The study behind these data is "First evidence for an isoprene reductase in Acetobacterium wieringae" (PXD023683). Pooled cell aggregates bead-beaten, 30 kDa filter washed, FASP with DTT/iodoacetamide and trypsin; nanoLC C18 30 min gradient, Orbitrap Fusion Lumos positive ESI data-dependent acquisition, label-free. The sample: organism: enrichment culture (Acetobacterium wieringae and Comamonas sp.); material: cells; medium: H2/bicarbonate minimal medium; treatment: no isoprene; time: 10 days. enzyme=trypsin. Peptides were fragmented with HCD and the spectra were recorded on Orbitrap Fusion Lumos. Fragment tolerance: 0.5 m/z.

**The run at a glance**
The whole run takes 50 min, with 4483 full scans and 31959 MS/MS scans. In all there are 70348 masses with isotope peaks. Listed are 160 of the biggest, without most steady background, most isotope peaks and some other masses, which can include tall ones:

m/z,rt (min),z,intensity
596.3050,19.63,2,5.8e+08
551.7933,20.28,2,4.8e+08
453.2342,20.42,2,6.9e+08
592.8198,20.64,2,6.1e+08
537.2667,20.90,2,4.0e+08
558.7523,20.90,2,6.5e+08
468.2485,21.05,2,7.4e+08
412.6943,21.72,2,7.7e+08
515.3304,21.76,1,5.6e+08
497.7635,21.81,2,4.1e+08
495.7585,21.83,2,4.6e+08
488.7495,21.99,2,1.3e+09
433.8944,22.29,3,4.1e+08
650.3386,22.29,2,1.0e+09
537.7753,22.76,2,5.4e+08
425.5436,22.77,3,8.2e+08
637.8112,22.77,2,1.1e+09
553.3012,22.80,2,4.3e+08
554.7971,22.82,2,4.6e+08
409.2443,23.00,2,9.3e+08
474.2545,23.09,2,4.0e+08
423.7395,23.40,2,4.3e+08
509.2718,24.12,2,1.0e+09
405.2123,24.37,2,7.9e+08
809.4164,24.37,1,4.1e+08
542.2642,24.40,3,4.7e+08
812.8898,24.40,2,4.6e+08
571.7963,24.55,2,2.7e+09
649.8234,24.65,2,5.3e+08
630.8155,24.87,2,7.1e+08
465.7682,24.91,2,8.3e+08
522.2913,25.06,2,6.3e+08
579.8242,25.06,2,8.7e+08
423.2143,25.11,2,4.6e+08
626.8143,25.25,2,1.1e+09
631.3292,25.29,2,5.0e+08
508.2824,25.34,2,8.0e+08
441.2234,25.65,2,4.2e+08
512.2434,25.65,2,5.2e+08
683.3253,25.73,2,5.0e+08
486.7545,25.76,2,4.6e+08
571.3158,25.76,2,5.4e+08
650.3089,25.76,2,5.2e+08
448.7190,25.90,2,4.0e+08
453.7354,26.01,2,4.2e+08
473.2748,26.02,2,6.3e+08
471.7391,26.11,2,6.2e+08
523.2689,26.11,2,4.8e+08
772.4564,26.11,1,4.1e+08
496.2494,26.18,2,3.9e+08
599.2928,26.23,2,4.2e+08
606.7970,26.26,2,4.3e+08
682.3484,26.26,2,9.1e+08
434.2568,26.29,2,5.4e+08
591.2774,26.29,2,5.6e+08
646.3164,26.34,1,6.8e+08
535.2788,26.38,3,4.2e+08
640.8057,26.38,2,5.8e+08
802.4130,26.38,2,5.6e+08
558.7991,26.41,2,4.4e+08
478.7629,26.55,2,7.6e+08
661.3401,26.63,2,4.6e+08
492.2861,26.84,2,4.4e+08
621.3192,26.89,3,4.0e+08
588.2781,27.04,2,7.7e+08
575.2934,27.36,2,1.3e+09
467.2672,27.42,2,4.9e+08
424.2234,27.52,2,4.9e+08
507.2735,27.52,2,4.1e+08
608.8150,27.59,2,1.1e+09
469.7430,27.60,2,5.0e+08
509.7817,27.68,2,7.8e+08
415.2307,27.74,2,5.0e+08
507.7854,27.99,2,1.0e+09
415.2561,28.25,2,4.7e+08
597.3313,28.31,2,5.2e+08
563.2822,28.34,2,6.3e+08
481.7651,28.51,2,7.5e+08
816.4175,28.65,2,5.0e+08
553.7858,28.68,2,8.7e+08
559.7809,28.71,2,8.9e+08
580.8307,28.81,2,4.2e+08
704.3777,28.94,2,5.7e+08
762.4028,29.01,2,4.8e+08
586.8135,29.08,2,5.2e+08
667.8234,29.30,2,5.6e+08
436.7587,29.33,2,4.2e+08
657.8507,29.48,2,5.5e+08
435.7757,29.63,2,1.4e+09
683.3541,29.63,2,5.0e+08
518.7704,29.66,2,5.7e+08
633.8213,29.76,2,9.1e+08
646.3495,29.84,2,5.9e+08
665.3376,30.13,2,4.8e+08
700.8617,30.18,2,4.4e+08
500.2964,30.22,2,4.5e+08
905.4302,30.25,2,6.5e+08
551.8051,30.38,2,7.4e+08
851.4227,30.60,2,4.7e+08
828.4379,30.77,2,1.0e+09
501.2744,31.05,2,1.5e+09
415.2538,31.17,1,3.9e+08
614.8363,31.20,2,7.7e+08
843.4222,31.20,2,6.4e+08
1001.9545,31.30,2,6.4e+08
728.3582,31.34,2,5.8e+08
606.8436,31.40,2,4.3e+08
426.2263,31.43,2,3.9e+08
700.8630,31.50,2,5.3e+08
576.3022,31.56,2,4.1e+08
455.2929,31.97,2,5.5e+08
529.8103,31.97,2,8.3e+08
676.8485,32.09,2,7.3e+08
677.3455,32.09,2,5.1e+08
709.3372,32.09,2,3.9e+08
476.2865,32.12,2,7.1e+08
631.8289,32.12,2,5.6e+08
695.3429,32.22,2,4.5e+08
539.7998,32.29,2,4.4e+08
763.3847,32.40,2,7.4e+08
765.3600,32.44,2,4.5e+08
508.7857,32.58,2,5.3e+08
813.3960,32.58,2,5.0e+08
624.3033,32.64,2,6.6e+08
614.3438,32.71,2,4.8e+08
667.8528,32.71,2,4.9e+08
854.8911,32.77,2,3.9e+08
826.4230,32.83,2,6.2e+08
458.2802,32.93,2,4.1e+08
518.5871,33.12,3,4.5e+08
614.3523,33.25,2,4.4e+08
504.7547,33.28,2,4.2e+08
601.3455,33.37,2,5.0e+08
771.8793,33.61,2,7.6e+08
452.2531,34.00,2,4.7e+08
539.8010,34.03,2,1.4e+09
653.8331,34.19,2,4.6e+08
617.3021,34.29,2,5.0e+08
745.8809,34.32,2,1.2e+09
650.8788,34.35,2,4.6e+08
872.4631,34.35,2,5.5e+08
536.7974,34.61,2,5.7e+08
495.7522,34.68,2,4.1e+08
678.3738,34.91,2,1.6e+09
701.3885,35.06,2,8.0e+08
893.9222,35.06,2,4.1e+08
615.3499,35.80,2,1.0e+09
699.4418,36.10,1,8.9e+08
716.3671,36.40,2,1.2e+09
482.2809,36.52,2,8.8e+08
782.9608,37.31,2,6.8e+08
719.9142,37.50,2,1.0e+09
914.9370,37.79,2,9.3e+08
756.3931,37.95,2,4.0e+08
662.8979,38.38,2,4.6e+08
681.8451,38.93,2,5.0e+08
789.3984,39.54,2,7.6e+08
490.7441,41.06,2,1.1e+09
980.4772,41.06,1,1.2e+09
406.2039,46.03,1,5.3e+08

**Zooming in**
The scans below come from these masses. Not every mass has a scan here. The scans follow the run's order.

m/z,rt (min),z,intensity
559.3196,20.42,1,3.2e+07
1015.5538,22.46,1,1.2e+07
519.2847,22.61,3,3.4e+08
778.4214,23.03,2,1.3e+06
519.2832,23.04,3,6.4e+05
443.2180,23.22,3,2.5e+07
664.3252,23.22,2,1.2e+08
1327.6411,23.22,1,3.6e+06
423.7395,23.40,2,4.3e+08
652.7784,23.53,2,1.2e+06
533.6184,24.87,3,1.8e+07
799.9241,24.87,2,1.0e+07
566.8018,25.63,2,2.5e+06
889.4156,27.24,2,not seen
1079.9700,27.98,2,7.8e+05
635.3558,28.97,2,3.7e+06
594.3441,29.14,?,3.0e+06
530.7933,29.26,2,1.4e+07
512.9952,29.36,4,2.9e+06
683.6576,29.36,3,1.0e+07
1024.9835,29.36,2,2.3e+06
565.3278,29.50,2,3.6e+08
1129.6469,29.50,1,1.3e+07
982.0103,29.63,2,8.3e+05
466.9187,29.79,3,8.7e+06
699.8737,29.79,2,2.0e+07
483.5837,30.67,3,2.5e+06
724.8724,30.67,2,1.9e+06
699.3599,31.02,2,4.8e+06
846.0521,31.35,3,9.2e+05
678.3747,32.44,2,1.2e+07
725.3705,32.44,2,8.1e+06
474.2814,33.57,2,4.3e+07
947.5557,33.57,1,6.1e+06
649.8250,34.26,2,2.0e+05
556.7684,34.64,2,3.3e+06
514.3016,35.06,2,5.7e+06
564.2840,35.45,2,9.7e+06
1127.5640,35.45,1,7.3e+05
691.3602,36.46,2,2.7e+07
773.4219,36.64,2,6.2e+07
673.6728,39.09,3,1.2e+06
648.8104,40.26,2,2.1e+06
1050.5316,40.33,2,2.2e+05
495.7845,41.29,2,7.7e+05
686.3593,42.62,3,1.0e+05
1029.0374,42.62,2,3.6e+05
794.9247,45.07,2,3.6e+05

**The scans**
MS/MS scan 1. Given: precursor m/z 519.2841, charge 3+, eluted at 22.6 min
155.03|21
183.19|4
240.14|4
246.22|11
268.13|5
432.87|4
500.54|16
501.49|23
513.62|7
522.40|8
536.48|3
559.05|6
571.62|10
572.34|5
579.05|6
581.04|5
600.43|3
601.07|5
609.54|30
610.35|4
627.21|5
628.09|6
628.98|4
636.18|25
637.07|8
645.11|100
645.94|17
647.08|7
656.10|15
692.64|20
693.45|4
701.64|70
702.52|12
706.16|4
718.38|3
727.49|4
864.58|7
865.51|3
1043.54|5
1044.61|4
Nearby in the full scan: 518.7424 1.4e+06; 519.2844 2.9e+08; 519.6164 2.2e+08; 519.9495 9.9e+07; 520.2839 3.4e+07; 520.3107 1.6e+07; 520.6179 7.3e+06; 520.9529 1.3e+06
Top candidate: GPIATDHHRPVEVK [0.99]
Assignments:
y11(2+): 645.11
y12(2+): 701.64
y10(2+): 609.54
y11-18(2+): 636.18
y8(2+): 501.49
b2: 155.03
y12-18(2+) or b7: 692.64
y13(3+): 500.54
b12(2+): 656.10
y2: 246.22
y5: 571.62
prec-18(3+): 513.62
y7: 864.58
y9(2+): 559.05
b3: 268.13
y6: 727.49
y7(2+): 432.87
a3: 240.14
y7 isotope: 865.51
y10-18(2+): 600.43

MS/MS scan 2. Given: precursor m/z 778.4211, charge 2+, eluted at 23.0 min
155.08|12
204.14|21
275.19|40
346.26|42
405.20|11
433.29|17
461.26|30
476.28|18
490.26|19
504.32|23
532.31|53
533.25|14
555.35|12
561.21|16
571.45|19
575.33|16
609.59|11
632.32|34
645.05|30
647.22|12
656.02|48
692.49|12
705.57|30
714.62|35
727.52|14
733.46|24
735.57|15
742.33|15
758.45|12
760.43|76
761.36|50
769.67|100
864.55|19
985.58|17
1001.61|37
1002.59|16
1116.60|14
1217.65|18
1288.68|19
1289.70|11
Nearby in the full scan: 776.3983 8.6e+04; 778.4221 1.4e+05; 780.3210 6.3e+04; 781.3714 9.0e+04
The same neutral mass as scan 1, at another charge and at about the same time. Shared peaks include scan 1's b2, b12(2+), y5, y6, y7, y10(2+) and y11(2+).
Top candidate: GPIATDHHRPVEVK [0.99]
Assignments:
prec-18(2+): 769.67
b12(2+): 656.02
y8: 1001.61
y11(2+): 645.05
b13(2+): 705.57
y5: 571.45
y7: 864.55
y11: 1288.68
y10: 1217.65
b9: 985.58
y8 isotope: 1002.59
y9: 1116.60
y6: 727.52
b7 or y12-18(2+): 692.49
b2: 155.08
b6: 555.35
y11 isotope: 1289.70
y10(2+): 609.59

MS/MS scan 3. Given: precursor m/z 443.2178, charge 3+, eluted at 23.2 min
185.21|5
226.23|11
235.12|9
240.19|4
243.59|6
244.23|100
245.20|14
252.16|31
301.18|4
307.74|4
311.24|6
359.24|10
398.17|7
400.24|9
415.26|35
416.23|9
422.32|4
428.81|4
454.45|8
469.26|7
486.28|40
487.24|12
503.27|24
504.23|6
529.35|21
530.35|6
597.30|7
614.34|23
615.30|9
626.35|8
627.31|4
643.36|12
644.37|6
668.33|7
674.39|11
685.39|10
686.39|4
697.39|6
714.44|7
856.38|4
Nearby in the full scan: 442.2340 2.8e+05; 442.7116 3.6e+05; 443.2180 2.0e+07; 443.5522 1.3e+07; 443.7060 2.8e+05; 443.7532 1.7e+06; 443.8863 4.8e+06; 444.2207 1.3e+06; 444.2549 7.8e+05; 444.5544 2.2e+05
Top candidate: NHYAQANGIDPK [0.99]
Assignments:
y2: 244.23
b4: 486.28
b3: 415.26
b2: 252.16
b5: 614.34
y5: 529.35
y6: 643.36
b4 isotope: 487.24
y2-18: 226.23
b6: 685.39
y3: 359.24
b7(2+): 400.24
b5 isotope: 615.30
b2-17: 235.12
b3 isotope: 416.23
y6-17: 626.35
y7: 714.44
b3-17: 398.17
b4-17: 469.26
b5-17: 597.30
b6-17: 668.33
y6 isotope: 644.37
y5 isotope: 530.35
y7-17: 697.39
b4(2+): 243.59
b8(2+): 428.81
y6-17 isotope: 627.31
b5(2+): 307.74
b6 isotope: 686.39
b8: 856.38

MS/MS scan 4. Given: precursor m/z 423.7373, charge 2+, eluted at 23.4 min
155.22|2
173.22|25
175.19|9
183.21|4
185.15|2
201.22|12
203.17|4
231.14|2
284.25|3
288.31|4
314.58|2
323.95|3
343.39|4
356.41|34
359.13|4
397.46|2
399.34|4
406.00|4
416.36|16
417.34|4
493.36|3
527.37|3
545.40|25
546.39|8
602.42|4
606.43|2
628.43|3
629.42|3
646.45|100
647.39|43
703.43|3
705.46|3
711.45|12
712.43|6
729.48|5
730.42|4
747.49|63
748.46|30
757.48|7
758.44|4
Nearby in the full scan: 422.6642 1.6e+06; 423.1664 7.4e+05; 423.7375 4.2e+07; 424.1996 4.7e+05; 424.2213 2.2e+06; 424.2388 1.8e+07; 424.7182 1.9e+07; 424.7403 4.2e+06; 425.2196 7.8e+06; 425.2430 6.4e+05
Top candidate: VTTEQLR [0.98]
Assignments:
y5: 646.45
y6: 747.49
y5 isotope: 647.39
y6 isotope: 748.46
a2: 173.22
y4: 545.40
y3: 416.36
b2: 201.22
y1: 175.19
y4 isotope: 546.39
y6-18: 729.48
b2-18: 183.21
y2: 288.31
y3 isotope: 417.34
y3-17: 399.34
y5-17: 629.42
y5-18: 628.43
b3-18: 284.25
y5(2+): 323.95
y4-18: 527.37

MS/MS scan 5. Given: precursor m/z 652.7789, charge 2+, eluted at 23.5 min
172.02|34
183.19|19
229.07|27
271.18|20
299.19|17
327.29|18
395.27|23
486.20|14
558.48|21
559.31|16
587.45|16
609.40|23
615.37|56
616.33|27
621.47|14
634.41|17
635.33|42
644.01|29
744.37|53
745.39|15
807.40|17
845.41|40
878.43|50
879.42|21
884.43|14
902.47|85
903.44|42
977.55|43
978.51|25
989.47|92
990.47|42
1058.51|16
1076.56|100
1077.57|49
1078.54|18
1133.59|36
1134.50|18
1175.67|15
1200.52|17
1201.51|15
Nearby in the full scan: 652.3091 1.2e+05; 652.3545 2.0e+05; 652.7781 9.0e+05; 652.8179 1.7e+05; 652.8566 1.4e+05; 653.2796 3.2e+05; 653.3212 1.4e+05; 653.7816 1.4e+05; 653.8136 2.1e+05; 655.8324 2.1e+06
Top candidate: NGGSSGTEGYGYR [0.99]
Assignments:
y10: 1076.56
y9: 989.47
y8: 902.47
y5: 615.37
y6: 744.37
y10 isotope: 1077.57
y9 isotope: 990.47
y8 isotope: 903.44
y7: 845.41
y11: 1133.59
b2: 172.02
prec-18(2+): 644.01
b3: 229.07
y5 isotope: 616.33
y3: 395.27
y4 or y11-18(2+): 558.48
y11 isotope: 1134.50
b4-17: 299.19
y10-18: 1058.51
y6 isotope: 745.39
y8-18: 884.43

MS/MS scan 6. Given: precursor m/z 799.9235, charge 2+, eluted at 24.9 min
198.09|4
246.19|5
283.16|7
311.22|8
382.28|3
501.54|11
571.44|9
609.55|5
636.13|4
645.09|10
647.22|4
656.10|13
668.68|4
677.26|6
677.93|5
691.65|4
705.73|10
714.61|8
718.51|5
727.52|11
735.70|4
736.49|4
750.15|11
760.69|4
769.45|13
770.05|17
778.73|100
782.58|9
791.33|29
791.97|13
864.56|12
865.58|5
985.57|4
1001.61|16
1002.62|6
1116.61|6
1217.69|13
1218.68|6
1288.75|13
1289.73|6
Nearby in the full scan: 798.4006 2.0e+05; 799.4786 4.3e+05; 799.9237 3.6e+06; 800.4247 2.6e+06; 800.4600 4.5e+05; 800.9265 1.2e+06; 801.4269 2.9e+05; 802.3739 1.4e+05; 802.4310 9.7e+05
Relative to scan 1, the neutral mass is about 43.00 Da heavier. Shared peaks include that scan's y2, y5, y6, y7, y8(2+), y10(2+) and y11(2+). Moved by the same mass: that scan's b2 to 198.09, b3 to 311.22.
Top candidate: (carb)-GPIATDHHRPVEVK [0.85]
Assignments:
y8: 1001.61
y11: 1288.75
y10: 1217.69
y7: 864.56
y6: 727.52
y8(2+): 501.54
y13(2+): 750.15
y11(2+): 645.09
y5: 571.44
b3: 311.22
a3: 283.16
y11 isotope: 1289.73
y8 isotope: 1002.62
y10 isotope: 1218.68
y9: 1116.61
y7 isotope: 865.58
y2: 246.19
y10(2+): 609.55
b2: 198.09
b4: 382.28

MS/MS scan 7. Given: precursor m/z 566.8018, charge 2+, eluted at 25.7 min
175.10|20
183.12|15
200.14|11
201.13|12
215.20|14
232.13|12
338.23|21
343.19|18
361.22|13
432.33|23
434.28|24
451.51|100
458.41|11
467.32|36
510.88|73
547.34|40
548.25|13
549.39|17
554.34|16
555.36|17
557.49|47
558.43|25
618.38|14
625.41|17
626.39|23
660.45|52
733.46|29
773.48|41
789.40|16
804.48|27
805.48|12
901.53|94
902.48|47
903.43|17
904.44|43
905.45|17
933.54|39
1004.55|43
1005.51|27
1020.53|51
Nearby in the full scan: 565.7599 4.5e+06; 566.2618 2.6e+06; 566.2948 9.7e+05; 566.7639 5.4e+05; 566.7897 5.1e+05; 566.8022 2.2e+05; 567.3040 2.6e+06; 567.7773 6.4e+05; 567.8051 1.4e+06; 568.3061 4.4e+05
Top candidate: no reliable match

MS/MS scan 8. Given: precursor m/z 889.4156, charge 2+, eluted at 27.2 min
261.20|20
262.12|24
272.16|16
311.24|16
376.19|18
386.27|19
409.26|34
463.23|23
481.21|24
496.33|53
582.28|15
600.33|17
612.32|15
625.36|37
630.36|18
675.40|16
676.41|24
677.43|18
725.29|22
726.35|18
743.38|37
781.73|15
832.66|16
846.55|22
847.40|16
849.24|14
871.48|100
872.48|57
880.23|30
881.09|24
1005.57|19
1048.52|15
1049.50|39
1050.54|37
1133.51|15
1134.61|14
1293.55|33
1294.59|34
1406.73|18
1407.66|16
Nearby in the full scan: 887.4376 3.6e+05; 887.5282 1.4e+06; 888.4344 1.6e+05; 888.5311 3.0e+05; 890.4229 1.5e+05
Top candidate: none found

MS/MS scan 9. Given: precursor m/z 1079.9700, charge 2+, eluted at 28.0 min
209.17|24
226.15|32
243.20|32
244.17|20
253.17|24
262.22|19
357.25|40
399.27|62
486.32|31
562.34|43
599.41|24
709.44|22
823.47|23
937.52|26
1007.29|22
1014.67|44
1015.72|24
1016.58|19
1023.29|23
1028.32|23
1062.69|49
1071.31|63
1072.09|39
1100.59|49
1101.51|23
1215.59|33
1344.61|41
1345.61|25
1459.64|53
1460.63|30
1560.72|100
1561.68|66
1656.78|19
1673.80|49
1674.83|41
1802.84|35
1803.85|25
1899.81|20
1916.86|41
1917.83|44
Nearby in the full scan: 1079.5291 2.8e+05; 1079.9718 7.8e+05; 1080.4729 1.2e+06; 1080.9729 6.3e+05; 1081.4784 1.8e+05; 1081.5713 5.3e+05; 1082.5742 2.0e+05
Top candidate: NKNELTDEDYNNFYHDK [0.99]
Assignments:
y12: 1560.72
y12 isotope: 1561.68
prec-18(2+): 1071.31
y3: 399.27
y11: 1459.64
y13: 1673.80
y8: 1100.59
y15 isotope: 1917.83
y4: 562.34
y13 isotope: 1674.83
y15: 1916.86
y10: 1344.61
b3: 357.25
y14: 1802.84
y9: 1215.59
b2: 243.20
b2-17: 226.15
b4: 486.32
y11 isotope: 1460.63
y7: 937.52
y14 isotope: 1803.85
y10 isotope: 1345.61
b5: 599.41
y8 isotope: 1101.51
y16(2+): 1023.29
y6: 823.47
b16(2+): 1007.29
y5: 709.44
y15-17: 1899.81
y13-17: 1656.78
y2: 262.22

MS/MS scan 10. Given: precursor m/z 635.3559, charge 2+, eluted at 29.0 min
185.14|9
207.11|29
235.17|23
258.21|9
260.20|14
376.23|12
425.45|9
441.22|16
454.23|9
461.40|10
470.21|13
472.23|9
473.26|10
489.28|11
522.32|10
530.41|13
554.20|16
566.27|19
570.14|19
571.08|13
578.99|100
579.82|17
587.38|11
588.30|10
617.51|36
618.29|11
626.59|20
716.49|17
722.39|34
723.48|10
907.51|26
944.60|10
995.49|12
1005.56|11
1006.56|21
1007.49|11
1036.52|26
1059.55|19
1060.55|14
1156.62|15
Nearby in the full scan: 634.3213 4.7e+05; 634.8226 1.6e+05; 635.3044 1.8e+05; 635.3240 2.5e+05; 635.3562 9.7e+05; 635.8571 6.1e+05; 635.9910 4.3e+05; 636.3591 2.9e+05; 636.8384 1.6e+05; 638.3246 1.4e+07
Top candidate: IPDDIKAELQK [0.98]
Assignments:
y10(2+): 578.99
prec-18(2+): 626.59
y9: 1059.55
y6: 716.49
b4: 441.22
b5: 554.20
y10: 1156.62
y9 isotope: 1060.55
y9(2+): 530.41
b9: 995.49
y8: 944.60
y5: 588.30
y2-17: 258.21

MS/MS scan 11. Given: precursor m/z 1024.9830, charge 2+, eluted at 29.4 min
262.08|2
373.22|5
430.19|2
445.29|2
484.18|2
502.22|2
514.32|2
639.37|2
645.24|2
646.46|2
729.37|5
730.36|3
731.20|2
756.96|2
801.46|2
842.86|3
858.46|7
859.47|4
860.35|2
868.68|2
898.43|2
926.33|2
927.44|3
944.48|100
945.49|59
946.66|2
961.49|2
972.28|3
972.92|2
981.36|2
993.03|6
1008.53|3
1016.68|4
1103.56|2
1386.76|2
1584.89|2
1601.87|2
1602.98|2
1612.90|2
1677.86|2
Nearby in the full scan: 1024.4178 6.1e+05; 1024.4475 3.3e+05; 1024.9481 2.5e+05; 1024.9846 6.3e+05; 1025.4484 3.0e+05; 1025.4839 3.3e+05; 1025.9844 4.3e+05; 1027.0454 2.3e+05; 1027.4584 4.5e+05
Top candidate: NM(ox)SVNTFEEITKHEPEK [0.90]
Assignments:
y3: 373.22
y4-18: 484.18
y13: 1601.87
b4-18: 430.19
y5: 639.37
y13(2+): 801.46
y7: 868.68
y13 isotope: 1602.98
y4: 502.22

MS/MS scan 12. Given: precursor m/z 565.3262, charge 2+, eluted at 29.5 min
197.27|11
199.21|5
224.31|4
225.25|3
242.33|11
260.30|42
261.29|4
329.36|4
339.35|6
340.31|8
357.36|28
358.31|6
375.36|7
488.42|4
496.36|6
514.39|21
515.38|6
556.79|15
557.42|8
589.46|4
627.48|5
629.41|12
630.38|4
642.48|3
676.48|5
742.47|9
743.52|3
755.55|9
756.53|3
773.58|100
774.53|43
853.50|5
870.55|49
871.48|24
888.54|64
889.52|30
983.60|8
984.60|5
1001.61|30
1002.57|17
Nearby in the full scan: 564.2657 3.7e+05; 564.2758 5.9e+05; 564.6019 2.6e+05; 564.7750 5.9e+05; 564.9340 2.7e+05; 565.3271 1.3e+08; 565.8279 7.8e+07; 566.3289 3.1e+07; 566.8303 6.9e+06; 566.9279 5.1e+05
Top candidate: KIDPSTLDLK [0.99]
Assignments:
y7: 773.58
y8: 888.54
b8: 870.55
y7 isotope: 774.53
y2: 260.30
y9: 1001.61
y8 isotope: 889.52
b3: 357.36
b8 isotope: 871.48
y9 isotope: 1002.57
b2: 242.33
b7: 755.55
b3-17: 340.31
y3: 375.36
b3-18: 339.35
b8-17: 853.50
y6: 676.48
a3: 329.36
y4: 488.42
b2-18: 224.31
y5: 589.46
b6: 642.48

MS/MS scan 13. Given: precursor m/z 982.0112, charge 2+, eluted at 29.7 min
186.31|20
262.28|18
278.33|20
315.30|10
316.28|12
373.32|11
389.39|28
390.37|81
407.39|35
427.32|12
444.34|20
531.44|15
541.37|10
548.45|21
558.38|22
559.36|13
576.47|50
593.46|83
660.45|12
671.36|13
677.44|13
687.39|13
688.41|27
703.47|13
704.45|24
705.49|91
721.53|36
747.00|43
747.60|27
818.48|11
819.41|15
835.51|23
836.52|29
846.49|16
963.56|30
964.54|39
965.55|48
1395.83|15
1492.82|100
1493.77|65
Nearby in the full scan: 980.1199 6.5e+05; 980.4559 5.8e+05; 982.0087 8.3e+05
Top candidate: EGVGKPPEAVLETGPTEPR [0.45]
Assignments:
y14: 1492.82
y14 isotope: 1493.77
y11-18(2+): 576.47
y14(2+): 747.00
b10: 964.54
b17(2+): 846.49
y13: 1395.83
a4: 315.30

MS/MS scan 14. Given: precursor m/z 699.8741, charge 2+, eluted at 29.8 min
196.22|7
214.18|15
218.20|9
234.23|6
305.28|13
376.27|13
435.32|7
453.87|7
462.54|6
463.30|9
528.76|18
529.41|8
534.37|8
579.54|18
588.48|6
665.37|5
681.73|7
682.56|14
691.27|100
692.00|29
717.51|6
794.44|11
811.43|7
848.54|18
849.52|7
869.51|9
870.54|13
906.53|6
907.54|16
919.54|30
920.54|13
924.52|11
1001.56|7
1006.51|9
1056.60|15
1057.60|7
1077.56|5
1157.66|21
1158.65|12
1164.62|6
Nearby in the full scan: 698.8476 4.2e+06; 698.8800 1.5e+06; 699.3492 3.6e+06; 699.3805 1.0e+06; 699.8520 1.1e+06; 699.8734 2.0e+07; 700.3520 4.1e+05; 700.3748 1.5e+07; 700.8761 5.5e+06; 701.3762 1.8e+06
Top candidate: QITHAMELVASAK [0.99]
Assignments:
prec-18(2+): 691.27
y9: 919.54
y11: 1157.66
y8: 848.54
y11(2+): 579.54
y10(2+): 528.76
b8-17: 907.54
y10: 1056.60
a2: 214.18
y4: 376.27
y3: 305.28
y9 isotope: 920.54
y11 isotope: 1158.65
b7-17: 794.44
b8: 924.52
b9-17: 1006.51
b4-17: 463.30
y2: 218.20
b5-17: 534.37
y8 isotope: 849.52
y10 isotope: 1057.60
b7: 811.43
b11-17: 1164.62
y7: 717.51
b8-18: 906.53
y6: 588.48
b10-17: 1077.56
b6-17: 665.37

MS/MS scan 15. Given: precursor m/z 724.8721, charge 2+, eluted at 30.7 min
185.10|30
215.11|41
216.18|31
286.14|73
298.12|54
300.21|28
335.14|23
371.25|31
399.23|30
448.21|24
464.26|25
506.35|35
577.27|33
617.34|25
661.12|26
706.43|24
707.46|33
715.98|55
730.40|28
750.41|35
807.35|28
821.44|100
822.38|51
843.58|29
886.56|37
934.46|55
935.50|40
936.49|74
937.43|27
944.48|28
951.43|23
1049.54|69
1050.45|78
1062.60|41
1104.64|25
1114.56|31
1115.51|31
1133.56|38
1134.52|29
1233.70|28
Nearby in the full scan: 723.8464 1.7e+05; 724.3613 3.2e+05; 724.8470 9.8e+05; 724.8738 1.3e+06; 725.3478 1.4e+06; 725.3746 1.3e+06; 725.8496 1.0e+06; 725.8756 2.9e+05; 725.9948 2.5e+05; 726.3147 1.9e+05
Top candidate: EIRDPFQVESTK [0.90]
Assignments:
y9: 1050.45
prec-18(2+): 715.98
a2: 215.11
y8: 935.50
b7: 886.56
b9: 1114.56
a3: 371.25
b3: 399.23
a6: 730.40
y4: 464.26
y3: 335.14

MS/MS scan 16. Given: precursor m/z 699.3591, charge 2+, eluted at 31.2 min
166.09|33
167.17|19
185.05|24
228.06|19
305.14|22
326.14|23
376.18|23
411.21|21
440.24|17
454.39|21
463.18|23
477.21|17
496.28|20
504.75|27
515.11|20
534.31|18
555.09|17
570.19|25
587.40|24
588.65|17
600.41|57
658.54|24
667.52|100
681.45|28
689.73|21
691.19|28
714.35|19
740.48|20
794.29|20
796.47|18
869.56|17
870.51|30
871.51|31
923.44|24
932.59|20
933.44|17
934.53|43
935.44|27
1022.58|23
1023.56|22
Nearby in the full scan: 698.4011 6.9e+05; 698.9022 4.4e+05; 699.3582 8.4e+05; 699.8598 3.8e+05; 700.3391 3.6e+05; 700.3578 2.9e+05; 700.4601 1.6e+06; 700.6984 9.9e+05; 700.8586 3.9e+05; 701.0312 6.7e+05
Top candidate: (pyro)-QITHAM(ox)ELVASAK [0.99]
Assignments:
y9: 935.44
b8: 923.44
y11(2+): 587.40
b3: 326.14
b4: 463.18
y4: 376.18
b9: 1022.58
y3: 305.14
b5: 534.31

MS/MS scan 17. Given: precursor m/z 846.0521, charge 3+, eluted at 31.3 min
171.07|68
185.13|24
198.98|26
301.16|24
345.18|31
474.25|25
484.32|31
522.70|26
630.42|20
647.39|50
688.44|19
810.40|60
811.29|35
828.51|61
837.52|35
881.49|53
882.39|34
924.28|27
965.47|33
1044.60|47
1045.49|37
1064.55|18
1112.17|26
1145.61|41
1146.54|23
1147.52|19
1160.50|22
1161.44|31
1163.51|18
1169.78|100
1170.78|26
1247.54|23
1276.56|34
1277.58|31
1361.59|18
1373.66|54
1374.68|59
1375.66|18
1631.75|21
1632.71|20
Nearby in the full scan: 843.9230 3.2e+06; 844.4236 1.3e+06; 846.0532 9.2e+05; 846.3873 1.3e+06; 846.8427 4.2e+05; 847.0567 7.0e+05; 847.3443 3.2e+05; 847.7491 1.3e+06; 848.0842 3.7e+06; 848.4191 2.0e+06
Top candidate: VVDGDGFSKEEPMTYAYYHATR [0.99]
Assignments:
y20(2+): 1169.78
a2: 171.07
b15(2+): 828.51
y6: 810.40
y11: 1373.66
y7: 881.49
y5: 647.39
y8: 1044.60
y9: 1145.61
y8 isotope: 1045.49
y6 isotope: 811.29
y7 isotope: 882.39
y10: 1276.56
y4: 484.32
y10 isotope: 1277.58
y15(2+): 924.28
y19(2+): 1112.17
y8(2+): 522.70
y9 isotope: 1146.54
y20-18(2+): 1160.50
y13: 1631.75
y13 isotope: 1632.71
b11: 1163.51

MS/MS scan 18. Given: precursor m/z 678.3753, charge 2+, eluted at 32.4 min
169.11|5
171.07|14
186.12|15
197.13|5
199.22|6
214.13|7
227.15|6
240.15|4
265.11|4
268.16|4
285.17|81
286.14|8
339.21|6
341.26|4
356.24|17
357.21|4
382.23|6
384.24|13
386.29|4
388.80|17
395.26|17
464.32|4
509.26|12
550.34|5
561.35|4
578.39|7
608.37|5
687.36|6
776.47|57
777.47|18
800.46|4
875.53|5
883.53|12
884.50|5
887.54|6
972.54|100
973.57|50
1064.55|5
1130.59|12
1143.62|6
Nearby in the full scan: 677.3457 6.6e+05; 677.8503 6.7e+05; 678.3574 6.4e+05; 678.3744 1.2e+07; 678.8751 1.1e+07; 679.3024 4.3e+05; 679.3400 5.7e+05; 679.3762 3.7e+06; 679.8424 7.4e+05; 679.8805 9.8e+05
Top candidate: AVNVPVPAVNPAHA [0.99]
Assignments:
y10: 972.54
b3: 285.17
y8: 776.47
y10 isotope: 973.57
y8 isotope: 777.47
a4: 356.24
y4: 395.26
y8(2+): 388.80
b2: 171.07
b4: 384.24
y5: 509.26
y2: 227.15
y6: 608.37
y9: 875.53
b3-17: 268.16
b5-17: 464.32

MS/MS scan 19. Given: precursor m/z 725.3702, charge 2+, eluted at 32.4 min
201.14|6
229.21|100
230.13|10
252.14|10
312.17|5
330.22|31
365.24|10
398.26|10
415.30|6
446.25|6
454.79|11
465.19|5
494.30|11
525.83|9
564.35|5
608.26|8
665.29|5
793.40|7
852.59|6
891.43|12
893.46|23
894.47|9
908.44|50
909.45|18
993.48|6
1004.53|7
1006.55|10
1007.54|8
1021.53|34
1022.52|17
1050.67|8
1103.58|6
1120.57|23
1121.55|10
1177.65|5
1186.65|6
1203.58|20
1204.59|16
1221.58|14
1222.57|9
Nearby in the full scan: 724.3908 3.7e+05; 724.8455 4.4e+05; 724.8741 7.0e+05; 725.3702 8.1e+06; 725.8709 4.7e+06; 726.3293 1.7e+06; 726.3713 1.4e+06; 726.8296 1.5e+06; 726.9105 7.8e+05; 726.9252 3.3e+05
Top candidate: NHIENGQDIVTPL [0.99]
Assignments:
y2: 229.21
b8: 908.44
b9: 1021.53
y3: 330.22
b10: 1120.57
b11-18: 1203.58
b8 isotope: 909.45
b9 isotope: 1022.52
b11: 1221.58
b8-17: 891.43
b8(2+): 454.79
b4: 494.30
b10 isotope: 1121.55
b3: 365.24
b2: 252.14
b11 isotope: 1222.57
b5: 608.26
b9-17: 1004.53
b7: 793.40
b10-17: 1103.58
a9: 993.48
y3-18: 312.17
b6: 665.29

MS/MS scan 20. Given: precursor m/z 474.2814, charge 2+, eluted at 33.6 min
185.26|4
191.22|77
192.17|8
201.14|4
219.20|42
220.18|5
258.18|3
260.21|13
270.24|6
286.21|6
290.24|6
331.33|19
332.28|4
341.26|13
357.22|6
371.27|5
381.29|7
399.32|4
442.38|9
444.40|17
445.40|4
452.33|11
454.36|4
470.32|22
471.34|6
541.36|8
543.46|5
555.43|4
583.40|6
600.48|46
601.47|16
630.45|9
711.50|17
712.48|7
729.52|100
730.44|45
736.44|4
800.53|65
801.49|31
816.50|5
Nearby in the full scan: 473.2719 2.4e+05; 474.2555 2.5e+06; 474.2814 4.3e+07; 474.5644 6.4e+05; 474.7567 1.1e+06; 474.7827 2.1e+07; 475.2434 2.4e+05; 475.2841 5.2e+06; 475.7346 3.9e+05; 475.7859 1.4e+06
Top candidate: FAEGVLAIK [0.99]
Assignments:
y7: 729.52
a2: 191.22
y8: 800.53
y6: 600.48
y7 isotope: 730.44
b2: 219.20
y3: 331.33
y4: 444.40
y7-18: 711.50
y6 isotope: 601.47
y2: 260.21
y6-17: 583.40
y5: 543.46
y4 isotope: 445.40
b2-18: 201.14

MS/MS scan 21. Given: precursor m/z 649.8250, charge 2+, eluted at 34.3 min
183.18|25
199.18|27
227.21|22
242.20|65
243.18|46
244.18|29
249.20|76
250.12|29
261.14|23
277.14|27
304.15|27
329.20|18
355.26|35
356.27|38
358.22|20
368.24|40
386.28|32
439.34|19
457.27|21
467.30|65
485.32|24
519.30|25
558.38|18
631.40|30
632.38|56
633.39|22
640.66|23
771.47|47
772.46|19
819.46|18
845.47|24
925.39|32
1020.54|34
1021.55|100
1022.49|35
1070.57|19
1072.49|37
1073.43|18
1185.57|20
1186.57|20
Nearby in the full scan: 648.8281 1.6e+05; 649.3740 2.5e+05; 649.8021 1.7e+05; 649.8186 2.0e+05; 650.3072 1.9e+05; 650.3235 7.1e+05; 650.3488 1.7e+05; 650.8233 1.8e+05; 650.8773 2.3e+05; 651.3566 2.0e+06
Top candidate: unknown

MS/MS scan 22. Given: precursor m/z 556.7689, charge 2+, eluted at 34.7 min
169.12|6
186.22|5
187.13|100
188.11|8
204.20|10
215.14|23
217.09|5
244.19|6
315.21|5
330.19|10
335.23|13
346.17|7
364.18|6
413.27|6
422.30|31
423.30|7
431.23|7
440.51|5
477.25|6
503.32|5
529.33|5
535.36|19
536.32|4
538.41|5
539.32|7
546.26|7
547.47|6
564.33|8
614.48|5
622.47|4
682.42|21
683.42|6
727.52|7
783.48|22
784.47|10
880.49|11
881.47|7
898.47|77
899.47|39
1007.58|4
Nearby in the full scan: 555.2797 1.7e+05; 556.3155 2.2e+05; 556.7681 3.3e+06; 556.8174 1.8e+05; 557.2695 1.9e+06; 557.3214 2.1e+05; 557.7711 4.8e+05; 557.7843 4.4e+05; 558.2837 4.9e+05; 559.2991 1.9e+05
Top candidate: DVDTFISMGK [0.99]
Assignments:
a2: 187.13
y8: 898.47
y8 isotope: 899.47
y4: 422.30
b2: 215.14
y7: 783.48
y6: 682.42
y5: 535.36
y3: 335.23
y8-18: 880.49
y2: 204.20
b3: 330.19
y7 isotope: 784.47
b4: 431.23
y4 isotope: 423.30
y6 isotope: 683.42
b4-18: 413.27
y2-18: 186.22
y5 isotope: 536.32

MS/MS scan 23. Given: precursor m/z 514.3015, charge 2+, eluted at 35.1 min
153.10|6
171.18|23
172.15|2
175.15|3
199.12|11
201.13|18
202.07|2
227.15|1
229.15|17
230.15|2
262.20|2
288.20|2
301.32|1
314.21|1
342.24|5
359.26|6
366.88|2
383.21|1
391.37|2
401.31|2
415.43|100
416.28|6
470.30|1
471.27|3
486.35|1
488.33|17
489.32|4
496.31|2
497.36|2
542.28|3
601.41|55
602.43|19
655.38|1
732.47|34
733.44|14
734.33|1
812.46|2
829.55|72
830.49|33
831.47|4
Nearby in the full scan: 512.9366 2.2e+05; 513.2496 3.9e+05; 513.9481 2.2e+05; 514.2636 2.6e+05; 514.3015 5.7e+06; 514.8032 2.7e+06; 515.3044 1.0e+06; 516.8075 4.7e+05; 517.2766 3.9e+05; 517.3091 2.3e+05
Top candidate: VVPMIEAIR [0.99]
Assignments:
y7(2+): 415.43
y7: 829.55
y5: 601.41
y6: 732.47
y7 isotope: 830.49
a2: 171.18
y5 isotope: 602.43
y4: 488.33
y6 isotope: 733.44
b2: 199.12
y3: 359.26
y3-17: 342.24
y4 isotope: 489.32
y1: 175.15
y4-17: 471.27
y2: 288.20

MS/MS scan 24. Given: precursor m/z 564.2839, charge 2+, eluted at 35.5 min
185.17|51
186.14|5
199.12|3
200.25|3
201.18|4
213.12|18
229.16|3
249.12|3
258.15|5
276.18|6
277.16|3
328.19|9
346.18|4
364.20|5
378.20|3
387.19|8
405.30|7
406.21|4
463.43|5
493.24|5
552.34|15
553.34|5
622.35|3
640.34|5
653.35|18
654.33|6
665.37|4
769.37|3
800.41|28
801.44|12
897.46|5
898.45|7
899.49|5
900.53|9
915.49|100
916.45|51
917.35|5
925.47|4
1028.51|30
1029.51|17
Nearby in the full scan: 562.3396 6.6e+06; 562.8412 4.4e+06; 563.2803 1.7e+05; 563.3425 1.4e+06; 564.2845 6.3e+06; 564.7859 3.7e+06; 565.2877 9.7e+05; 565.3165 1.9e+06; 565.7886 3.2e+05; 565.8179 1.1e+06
Top candidate: VLDFTFEEK [0.99]
Assignments:
y7: 915.49
y7 isotope: 916.45
a2: 185.17
y8: 1028.51
y6: 800.41
y5: 653.35
b2: 213.12
y8 isotope: 1029.51
y4: 552.34
y6 isotope: 801.44
b3: 328.19
y3-18: 387.19
y3: 405.30
y7-17: 898.45
y5 isotope: 654.33
y2: 276.18
y7-18: 897.46
y2-18: 258.15
y4 isotope: 553.34

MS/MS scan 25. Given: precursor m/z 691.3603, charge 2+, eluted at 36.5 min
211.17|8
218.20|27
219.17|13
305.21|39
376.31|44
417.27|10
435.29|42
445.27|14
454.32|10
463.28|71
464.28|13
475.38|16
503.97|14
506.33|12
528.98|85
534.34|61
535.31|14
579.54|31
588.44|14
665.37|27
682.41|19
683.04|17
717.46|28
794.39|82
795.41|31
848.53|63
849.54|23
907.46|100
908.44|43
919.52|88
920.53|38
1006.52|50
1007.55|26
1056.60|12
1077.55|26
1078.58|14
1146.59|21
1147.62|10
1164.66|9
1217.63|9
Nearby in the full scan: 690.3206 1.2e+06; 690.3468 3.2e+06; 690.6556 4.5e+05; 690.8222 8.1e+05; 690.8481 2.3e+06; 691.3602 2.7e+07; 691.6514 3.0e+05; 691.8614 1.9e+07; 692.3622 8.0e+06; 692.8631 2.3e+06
Relative to scan 16, the neutral mass is about 16.00 Da lighter. Recurring here: scan 16's b4, b5, y3 and y4. Moved by the same mass, divided by the ion's charge: scan 16's b8 to 907.46, b9 to 1006.52, y9 to 919.52, y11(2+) to 579.54.
Top candidate: (pyro)-QITHAMELVASAK [0.99]
Assignments:
b8: 907.46
y9: 919.52
y10(2+): 528.98
b7: 794.39
b4: 463.28
y8: 848.53
b5: 534.34
b9: 1006.52
y4: 376.31
b8 isotope: 908.44
a4: 435.29
y3: 305.21
y9 isotope: 920.53
b7 isotope: 795.41
y11(2+): 579.54
y7: 717.46
y2: 218.20
b6: 665.37
b10: 1077.55
b9 isotope: 1007.55
y8 isotope: 849.54
b11-18: 1146.59
prec-18(2+): 682.41
y5: 475.38
y6: 588.44
b4-18: 445.27
b5 isotope: 535.31
b9(2+): 503.97
b10 isotope: 1078.58
b4 isotope: 464.28
a5: 506.33
y10: 1056.60
b8(2+): 454.32
b11: 1164.66
b12-18: 1217.63

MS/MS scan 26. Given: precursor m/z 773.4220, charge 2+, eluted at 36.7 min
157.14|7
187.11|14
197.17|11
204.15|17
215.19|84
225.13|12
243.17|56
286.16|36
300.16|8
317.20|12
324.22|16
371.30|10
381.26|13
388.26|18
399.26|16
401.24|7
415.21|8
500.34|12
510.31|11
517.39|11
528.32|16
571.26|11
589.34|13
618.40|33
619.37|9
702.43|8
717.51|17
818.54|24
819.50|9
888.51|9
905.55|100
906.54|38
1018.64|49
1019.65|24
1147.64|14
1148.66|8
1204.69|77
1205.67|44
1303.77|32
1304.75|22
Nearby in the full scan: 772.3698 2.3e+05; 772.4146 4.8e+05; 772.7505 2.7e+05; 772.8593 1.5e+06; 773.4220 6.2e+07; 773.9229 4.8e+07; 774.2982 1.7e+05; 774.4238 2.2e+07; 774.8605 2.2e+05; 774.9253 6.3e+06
Top candidate: EIVGEISTVTEAIGK [0.99]
Assignments:
y9: 905.55
a2: 215.19
y12: 1204.69
b2: 243.17
y10: 1018.64
y12 isotope: 1205.67
y9 isotope: 906.54
y6: 618.40
y13: 1303.77
y8: 818.54
y10 isotope: 1019.65
y13 isotope: 1304.75
y4: 388.26
y2: 204.15
y7: 717.51
b3-18: 324.22
b5: 528.32
b4: 399.26
y11: 1147.64
y2-17: 187.11
b4-18: 381.26
a5 or y5-17: 500.34
b2-18: 225.13
y3: 317.20
b5-18: 510.31
y5: 517.39
a4 or y4-17: 371.30
y8 isotope: 819.50
y6 isotope: 619.37
y9-17: 888.51
y11 isotope: 1148.66
y3-17: 300.16

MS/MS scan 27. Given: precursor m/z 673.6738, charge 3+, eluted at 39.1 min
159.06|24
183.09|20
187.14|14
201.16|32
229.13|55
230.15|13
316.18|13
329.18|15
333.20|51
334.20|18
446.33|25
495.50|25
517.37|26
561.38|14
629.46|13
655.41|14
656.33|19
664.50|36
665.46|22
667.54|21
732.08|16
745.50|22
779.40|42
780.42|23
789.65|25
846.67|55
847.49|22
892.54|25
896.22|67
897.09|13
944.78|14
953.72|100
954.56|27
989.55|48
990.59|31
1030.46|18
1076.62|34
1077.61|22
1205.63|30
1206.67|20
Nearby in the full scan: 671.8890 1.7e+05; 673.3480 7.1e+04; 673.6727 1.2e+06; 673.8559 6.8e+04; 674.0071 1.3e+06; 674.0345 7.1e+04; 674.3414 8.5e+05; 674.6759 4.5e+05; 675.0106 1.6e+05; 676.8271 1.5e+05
Top candidate: IDVNDEKESPLDFALWK [0.99]
Assignments:
y16(2+): 953.72
y15(2+): 896.22
b2: 229.13
y14(2+): 846.67
y2: 333.20
y8: 989.55
y6: 779.40
y5: 664.50
y9: 1076.62
a2: 201.16
y8 isotope: 990.59
y10: 1205.63
y4: 517.37
y7: 892.54
y3: 446.33
y8(2+): 495.50
y13(2+): 789.65
imm W: 159.06
y6 isotope: 780.42
y9 isotope: 1077.61
y11(2+): 667.54
y10 isotope: 1206.67
b9: 1030.46
y12(2+): 732.08
y2-17: 316.18

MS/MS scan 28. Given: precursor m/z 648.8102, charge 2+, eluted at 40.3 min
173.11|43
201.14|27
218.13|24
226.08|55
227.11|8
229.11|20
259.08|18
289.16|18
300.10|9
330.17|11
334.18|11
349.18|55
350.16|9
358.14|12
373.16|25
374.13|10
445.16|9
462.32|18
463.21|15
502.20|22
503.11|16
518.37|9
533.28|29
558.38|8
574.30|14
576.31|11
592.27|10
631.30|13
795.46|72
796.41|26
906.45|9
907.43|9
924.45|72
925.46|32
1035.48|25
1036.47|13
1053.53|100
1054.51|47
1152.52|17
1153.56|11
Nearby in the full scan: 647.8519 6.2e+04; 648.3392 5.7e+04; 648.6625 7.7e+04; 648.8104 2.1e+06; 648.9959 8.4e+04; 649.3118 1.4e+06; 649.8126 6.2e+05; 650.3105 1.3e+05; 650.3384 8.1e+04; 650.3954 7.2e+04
Top candidate: (carb)-TVEEFDAIMAK [0.90]
Assignments:
y9: 1053.53
y7: 795.46
y8: 924.45
y3: 349.18
b2-18: 226.08
y9 isotope: 1054.51
y8 isotope: 925.46
y5: 533.28
y2-17: 201.14
y7 isotope: 796.41
y9-18: 1035.48
b3: 373.16
y2: 218.13
b4: 502.20
y4: 462.32
y10: 1152.52
b5-18 or y6-17: 631.30
y10 isotope: 1153.56
y8-18: 906.45
y4-17: 445.16
y9-18(2+): 518.37
y3 isotope: 350.16

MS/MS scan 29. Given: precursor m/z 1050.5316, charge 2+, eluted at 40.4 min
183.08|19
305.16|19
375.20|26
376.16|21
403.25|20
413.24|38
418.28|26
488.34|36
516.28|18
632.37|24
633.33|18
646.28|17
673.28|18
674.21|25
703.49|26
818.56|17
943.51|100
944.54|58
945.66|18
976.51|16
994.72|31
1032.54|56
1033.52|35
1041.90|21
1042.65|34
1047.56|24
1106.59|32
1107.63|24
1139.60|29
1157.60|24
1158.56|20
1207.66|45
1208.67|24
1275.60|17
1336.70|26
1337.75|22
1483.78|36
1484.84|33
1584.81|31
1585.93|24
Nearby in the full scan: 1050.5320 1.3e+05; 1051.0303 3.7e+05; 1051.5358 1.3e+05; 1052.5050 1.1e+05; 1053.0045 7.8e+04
Top candidate: LPTGFTFETYPEADILSAK [0.99]
Assignments:
y9: 943.51
y9 isotope: 944.54
y11: 1207.66
y13: 1483.78
a5: 488.34
y13 isotope: 1484.84
y10: 1106.59
y14: 1584.81
b10-18: 1139.60
y4: 418.28
y12: 1336.70
y11 isotope: 1208.67
y14 isotope: 1585.93
y10 isotope: 1107.63
b10: 1157.60
y12 isotope: 1337.75
prec-18(2+): 1041.90
b10 isotope: 1158.56
y3: 305.16
a2: 183.08
b5: 516.28
y6: 646.28
b9-18: 976.51

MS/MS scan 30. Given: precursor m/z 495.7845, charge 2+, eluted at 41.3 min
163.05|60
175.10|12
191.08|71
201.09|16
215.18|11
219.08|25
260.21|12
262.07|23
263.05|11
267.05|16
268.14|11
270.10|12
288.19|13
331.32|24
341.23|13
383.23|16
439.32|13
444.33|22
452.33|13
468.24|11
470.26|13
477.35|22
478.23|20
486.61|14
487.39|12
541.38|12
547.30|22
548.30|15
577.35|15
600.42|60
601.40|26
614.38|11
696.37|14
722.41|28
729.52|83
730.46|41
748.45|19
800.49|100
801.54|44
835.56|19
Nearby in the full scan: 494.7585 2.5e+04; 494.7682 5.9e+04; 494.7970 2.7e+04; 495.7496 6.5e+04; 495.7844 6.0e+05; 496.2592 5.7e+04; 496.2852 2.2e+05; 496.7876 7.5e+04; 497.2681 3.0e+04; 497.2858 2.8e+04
Relative to scan 20, the neutral mass is about 43.01 Da heavier. The peaks in common include scan 20's y2, y3, y4, y6, y7 and y8. Shifted by that mass: scan 20's b2 to 262.07.
Top candidate: (carb)-FAEGVLAIK [0.80]
Assignments:
y8: 800.49
y7: 729.52
b1: 191.08
a1: 163.05
y6: 600.42
y8 isotope: 801.54
y7 isotope: 730.46
y6 isotope: 601.40
y3: 331.32
b2: 262.07
b5: 547.30
y4: 444.33
y2: 260.21

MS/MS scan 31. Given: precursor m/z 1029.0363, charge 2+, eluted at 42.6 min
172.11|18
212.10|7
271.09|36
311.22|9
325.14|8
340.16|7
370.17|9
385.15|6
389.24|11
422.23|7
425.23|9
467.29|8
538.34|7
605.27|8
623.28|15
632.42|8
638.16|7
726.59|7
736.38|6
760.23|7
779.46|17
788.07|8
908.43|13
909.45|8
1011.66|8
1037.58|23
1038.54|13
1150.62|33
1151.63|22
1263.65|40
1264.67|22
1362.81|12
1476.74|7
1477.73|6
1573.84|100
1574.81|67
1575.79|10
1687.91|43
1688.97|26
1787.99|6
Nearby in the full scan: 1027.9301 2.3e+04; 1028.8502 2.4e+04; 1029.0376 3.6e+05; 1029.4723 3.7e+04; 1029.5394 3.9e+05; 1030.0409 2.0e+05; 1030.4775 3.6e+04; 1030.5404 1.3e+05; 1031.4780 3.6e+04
Top candidate: GNVVNPNVIIEEFGADTLR [0.99]
Assignments:
y14: 1573.84
y14 isotope: 1574.81
y15: 1687.91
y11: 1263.65
b3: 271.09
y10: 1150.62
y15 isotope: 1688.97
y9: 1037.58
y11 isotope: 1264.67
y10 isotope: 1151.63
b2: 172.11
y7: 779.46
y11-18(2+): 623.28
y9 isotope: 1038.54
y8: 908.43
y12: 1362.81
y3: 389.24
b4: 370.17
y6: 632.42
y8 isotope: 909.45
b5-17: 467.29
y13: 1476.74
y13 isotope: 1477.73

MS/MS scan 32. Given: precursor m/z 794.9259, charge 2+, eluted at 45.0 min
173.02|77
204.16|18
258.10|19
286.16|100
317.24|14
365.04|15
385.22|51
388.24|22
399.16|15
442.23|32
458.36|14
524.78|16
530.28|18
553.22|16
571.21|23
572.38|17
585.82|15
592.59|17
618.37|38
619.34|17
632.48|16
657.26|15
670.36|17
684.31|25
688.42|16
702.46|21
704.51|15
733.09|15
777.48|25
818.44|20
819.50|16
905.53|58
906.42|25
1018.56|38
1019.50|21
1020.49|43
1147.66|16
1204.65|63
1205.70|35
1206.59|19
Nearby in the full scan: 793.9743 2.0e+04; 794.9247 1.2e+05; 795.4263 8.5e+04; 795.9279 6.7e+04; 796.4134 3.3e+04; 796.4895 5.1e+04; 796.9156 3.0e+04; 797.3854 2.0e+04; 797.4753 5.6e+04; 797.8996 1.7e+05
Compared with scan 26, the neutral mass is about 43.01 Da heavier. The peaks in common include scan 26's y3, y4, y6, y8, y9, y10, y11 and y12. Shifted by that mass: scan 26's b2 to 286.16, b4 to 442.23, b5 to 571.21.
Top candidate: (carb)-EIVGEISTVTEAIGK [0.90]
Assignments:
b2: 286.16
b1: 173.02
y12: 1204.65
y9: 905.53
b3: 385.22
y6: 618.37
y10: 1018.56
y12 isotope: 1205.70
b4: 442.23
y9 isotope: 906.42
b6: 684.31
b5: 571.21
y4: 388.24
y10 isotope: 1019.50
y8: 818.44
a2: 258.10
y2: 204.16
y6 isotope: 619.34
y11: 1147.66
b5-18: 553.22
y3: 317.24

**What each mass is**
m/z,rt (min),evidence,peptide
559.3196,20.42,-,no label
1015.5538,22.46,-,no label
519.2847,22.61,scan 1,GPIATDHHRPVEVK
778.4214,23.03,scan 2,GPIATDHHRPVEVK
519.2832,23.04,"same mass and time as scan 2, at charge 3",GPIATDHHRPVEVK
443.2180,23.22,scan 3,NHYAQANGIDPK
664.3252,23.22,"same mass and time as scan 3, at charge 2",NHYAQANGIDPK
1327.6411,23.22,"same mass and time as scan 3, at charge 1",NHYAQANGIDPK
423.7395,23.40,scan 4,VTTEQLR
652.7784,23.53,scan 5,NGGSSGTEGYGYR
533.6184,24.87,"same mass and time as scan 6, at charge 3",(carb)-GPIATDHHRPVEVK
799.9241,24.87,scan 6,(carb)-GPIATDHHRPVEVK
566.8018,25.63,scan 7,no label
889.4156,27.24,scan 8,no label
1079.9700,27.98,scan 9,NKNELTDEDYNNFYHDK
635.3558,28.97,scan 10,IPDDIKAELQK
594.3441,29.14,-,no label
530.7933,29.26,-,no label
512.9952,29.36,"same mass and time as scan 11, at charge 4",NM(ox)SVNTFEEITKHEPEK
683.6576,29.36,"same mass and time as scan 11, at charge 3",NM(ox)SVNTFEEITKHEPEK
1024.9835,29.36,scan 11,NM(ox)SVNTFEEITKHEPEK
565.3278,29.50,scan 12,KIDPSTLDLK
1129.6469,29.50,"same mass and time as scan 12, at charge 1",KIDPSTLDLK
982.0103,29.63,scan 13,EGVGKPPEAVLETGPTEPR (only a guess)
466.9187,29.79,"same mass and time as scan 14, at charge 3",QITHAMELVASAK
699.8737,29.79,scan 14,QITHAMELVASAK
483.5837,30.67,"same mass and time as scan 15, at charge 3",EIRDPFQVESTK
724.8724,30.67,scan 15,EIRDPFQVESTK
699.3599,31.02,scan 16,(pyro)-QITHAM(ox)ELVASAK
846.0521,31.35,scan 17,VVDGDGFSKEEPMTYAYYHATR
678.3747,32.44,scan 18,AVNVPVPAVNPAHA
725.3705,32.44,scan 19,NHIENGQDIVTPL
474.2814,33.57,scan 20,FAEGVLAIK
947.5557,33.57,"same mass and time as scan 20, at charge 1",FAEGVLAIK
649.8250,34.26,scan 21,no label
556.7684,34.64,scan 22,DVDTFISMGK
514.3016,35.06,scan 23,VVPMIEAIR
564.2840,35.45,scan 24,VLDFTFEEK
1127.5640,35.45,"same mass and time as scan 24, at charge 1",VLDFTFEEK
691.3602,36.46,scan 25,(pyro)-QITHAMELVASAK
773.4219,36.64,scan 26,EIVGEISTVTEAIGK
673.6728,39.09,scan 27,IDVNDEKESPLDFALWK
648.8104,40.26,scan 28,(carb)-TVEEFDAIMAK
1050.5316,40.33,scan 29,LPTGFTFETYPEADILSAK
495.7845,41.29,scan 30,(carb)-FAEGVLAIK (uncertain)
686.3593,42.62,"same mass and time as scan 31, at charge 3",GNVVNPNVIIEEFGADTLR
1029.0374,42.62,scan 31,GNVVNPNVIIEEFGADTLR
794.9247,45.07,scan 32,(carb)-EIVGEISTVTEAIGK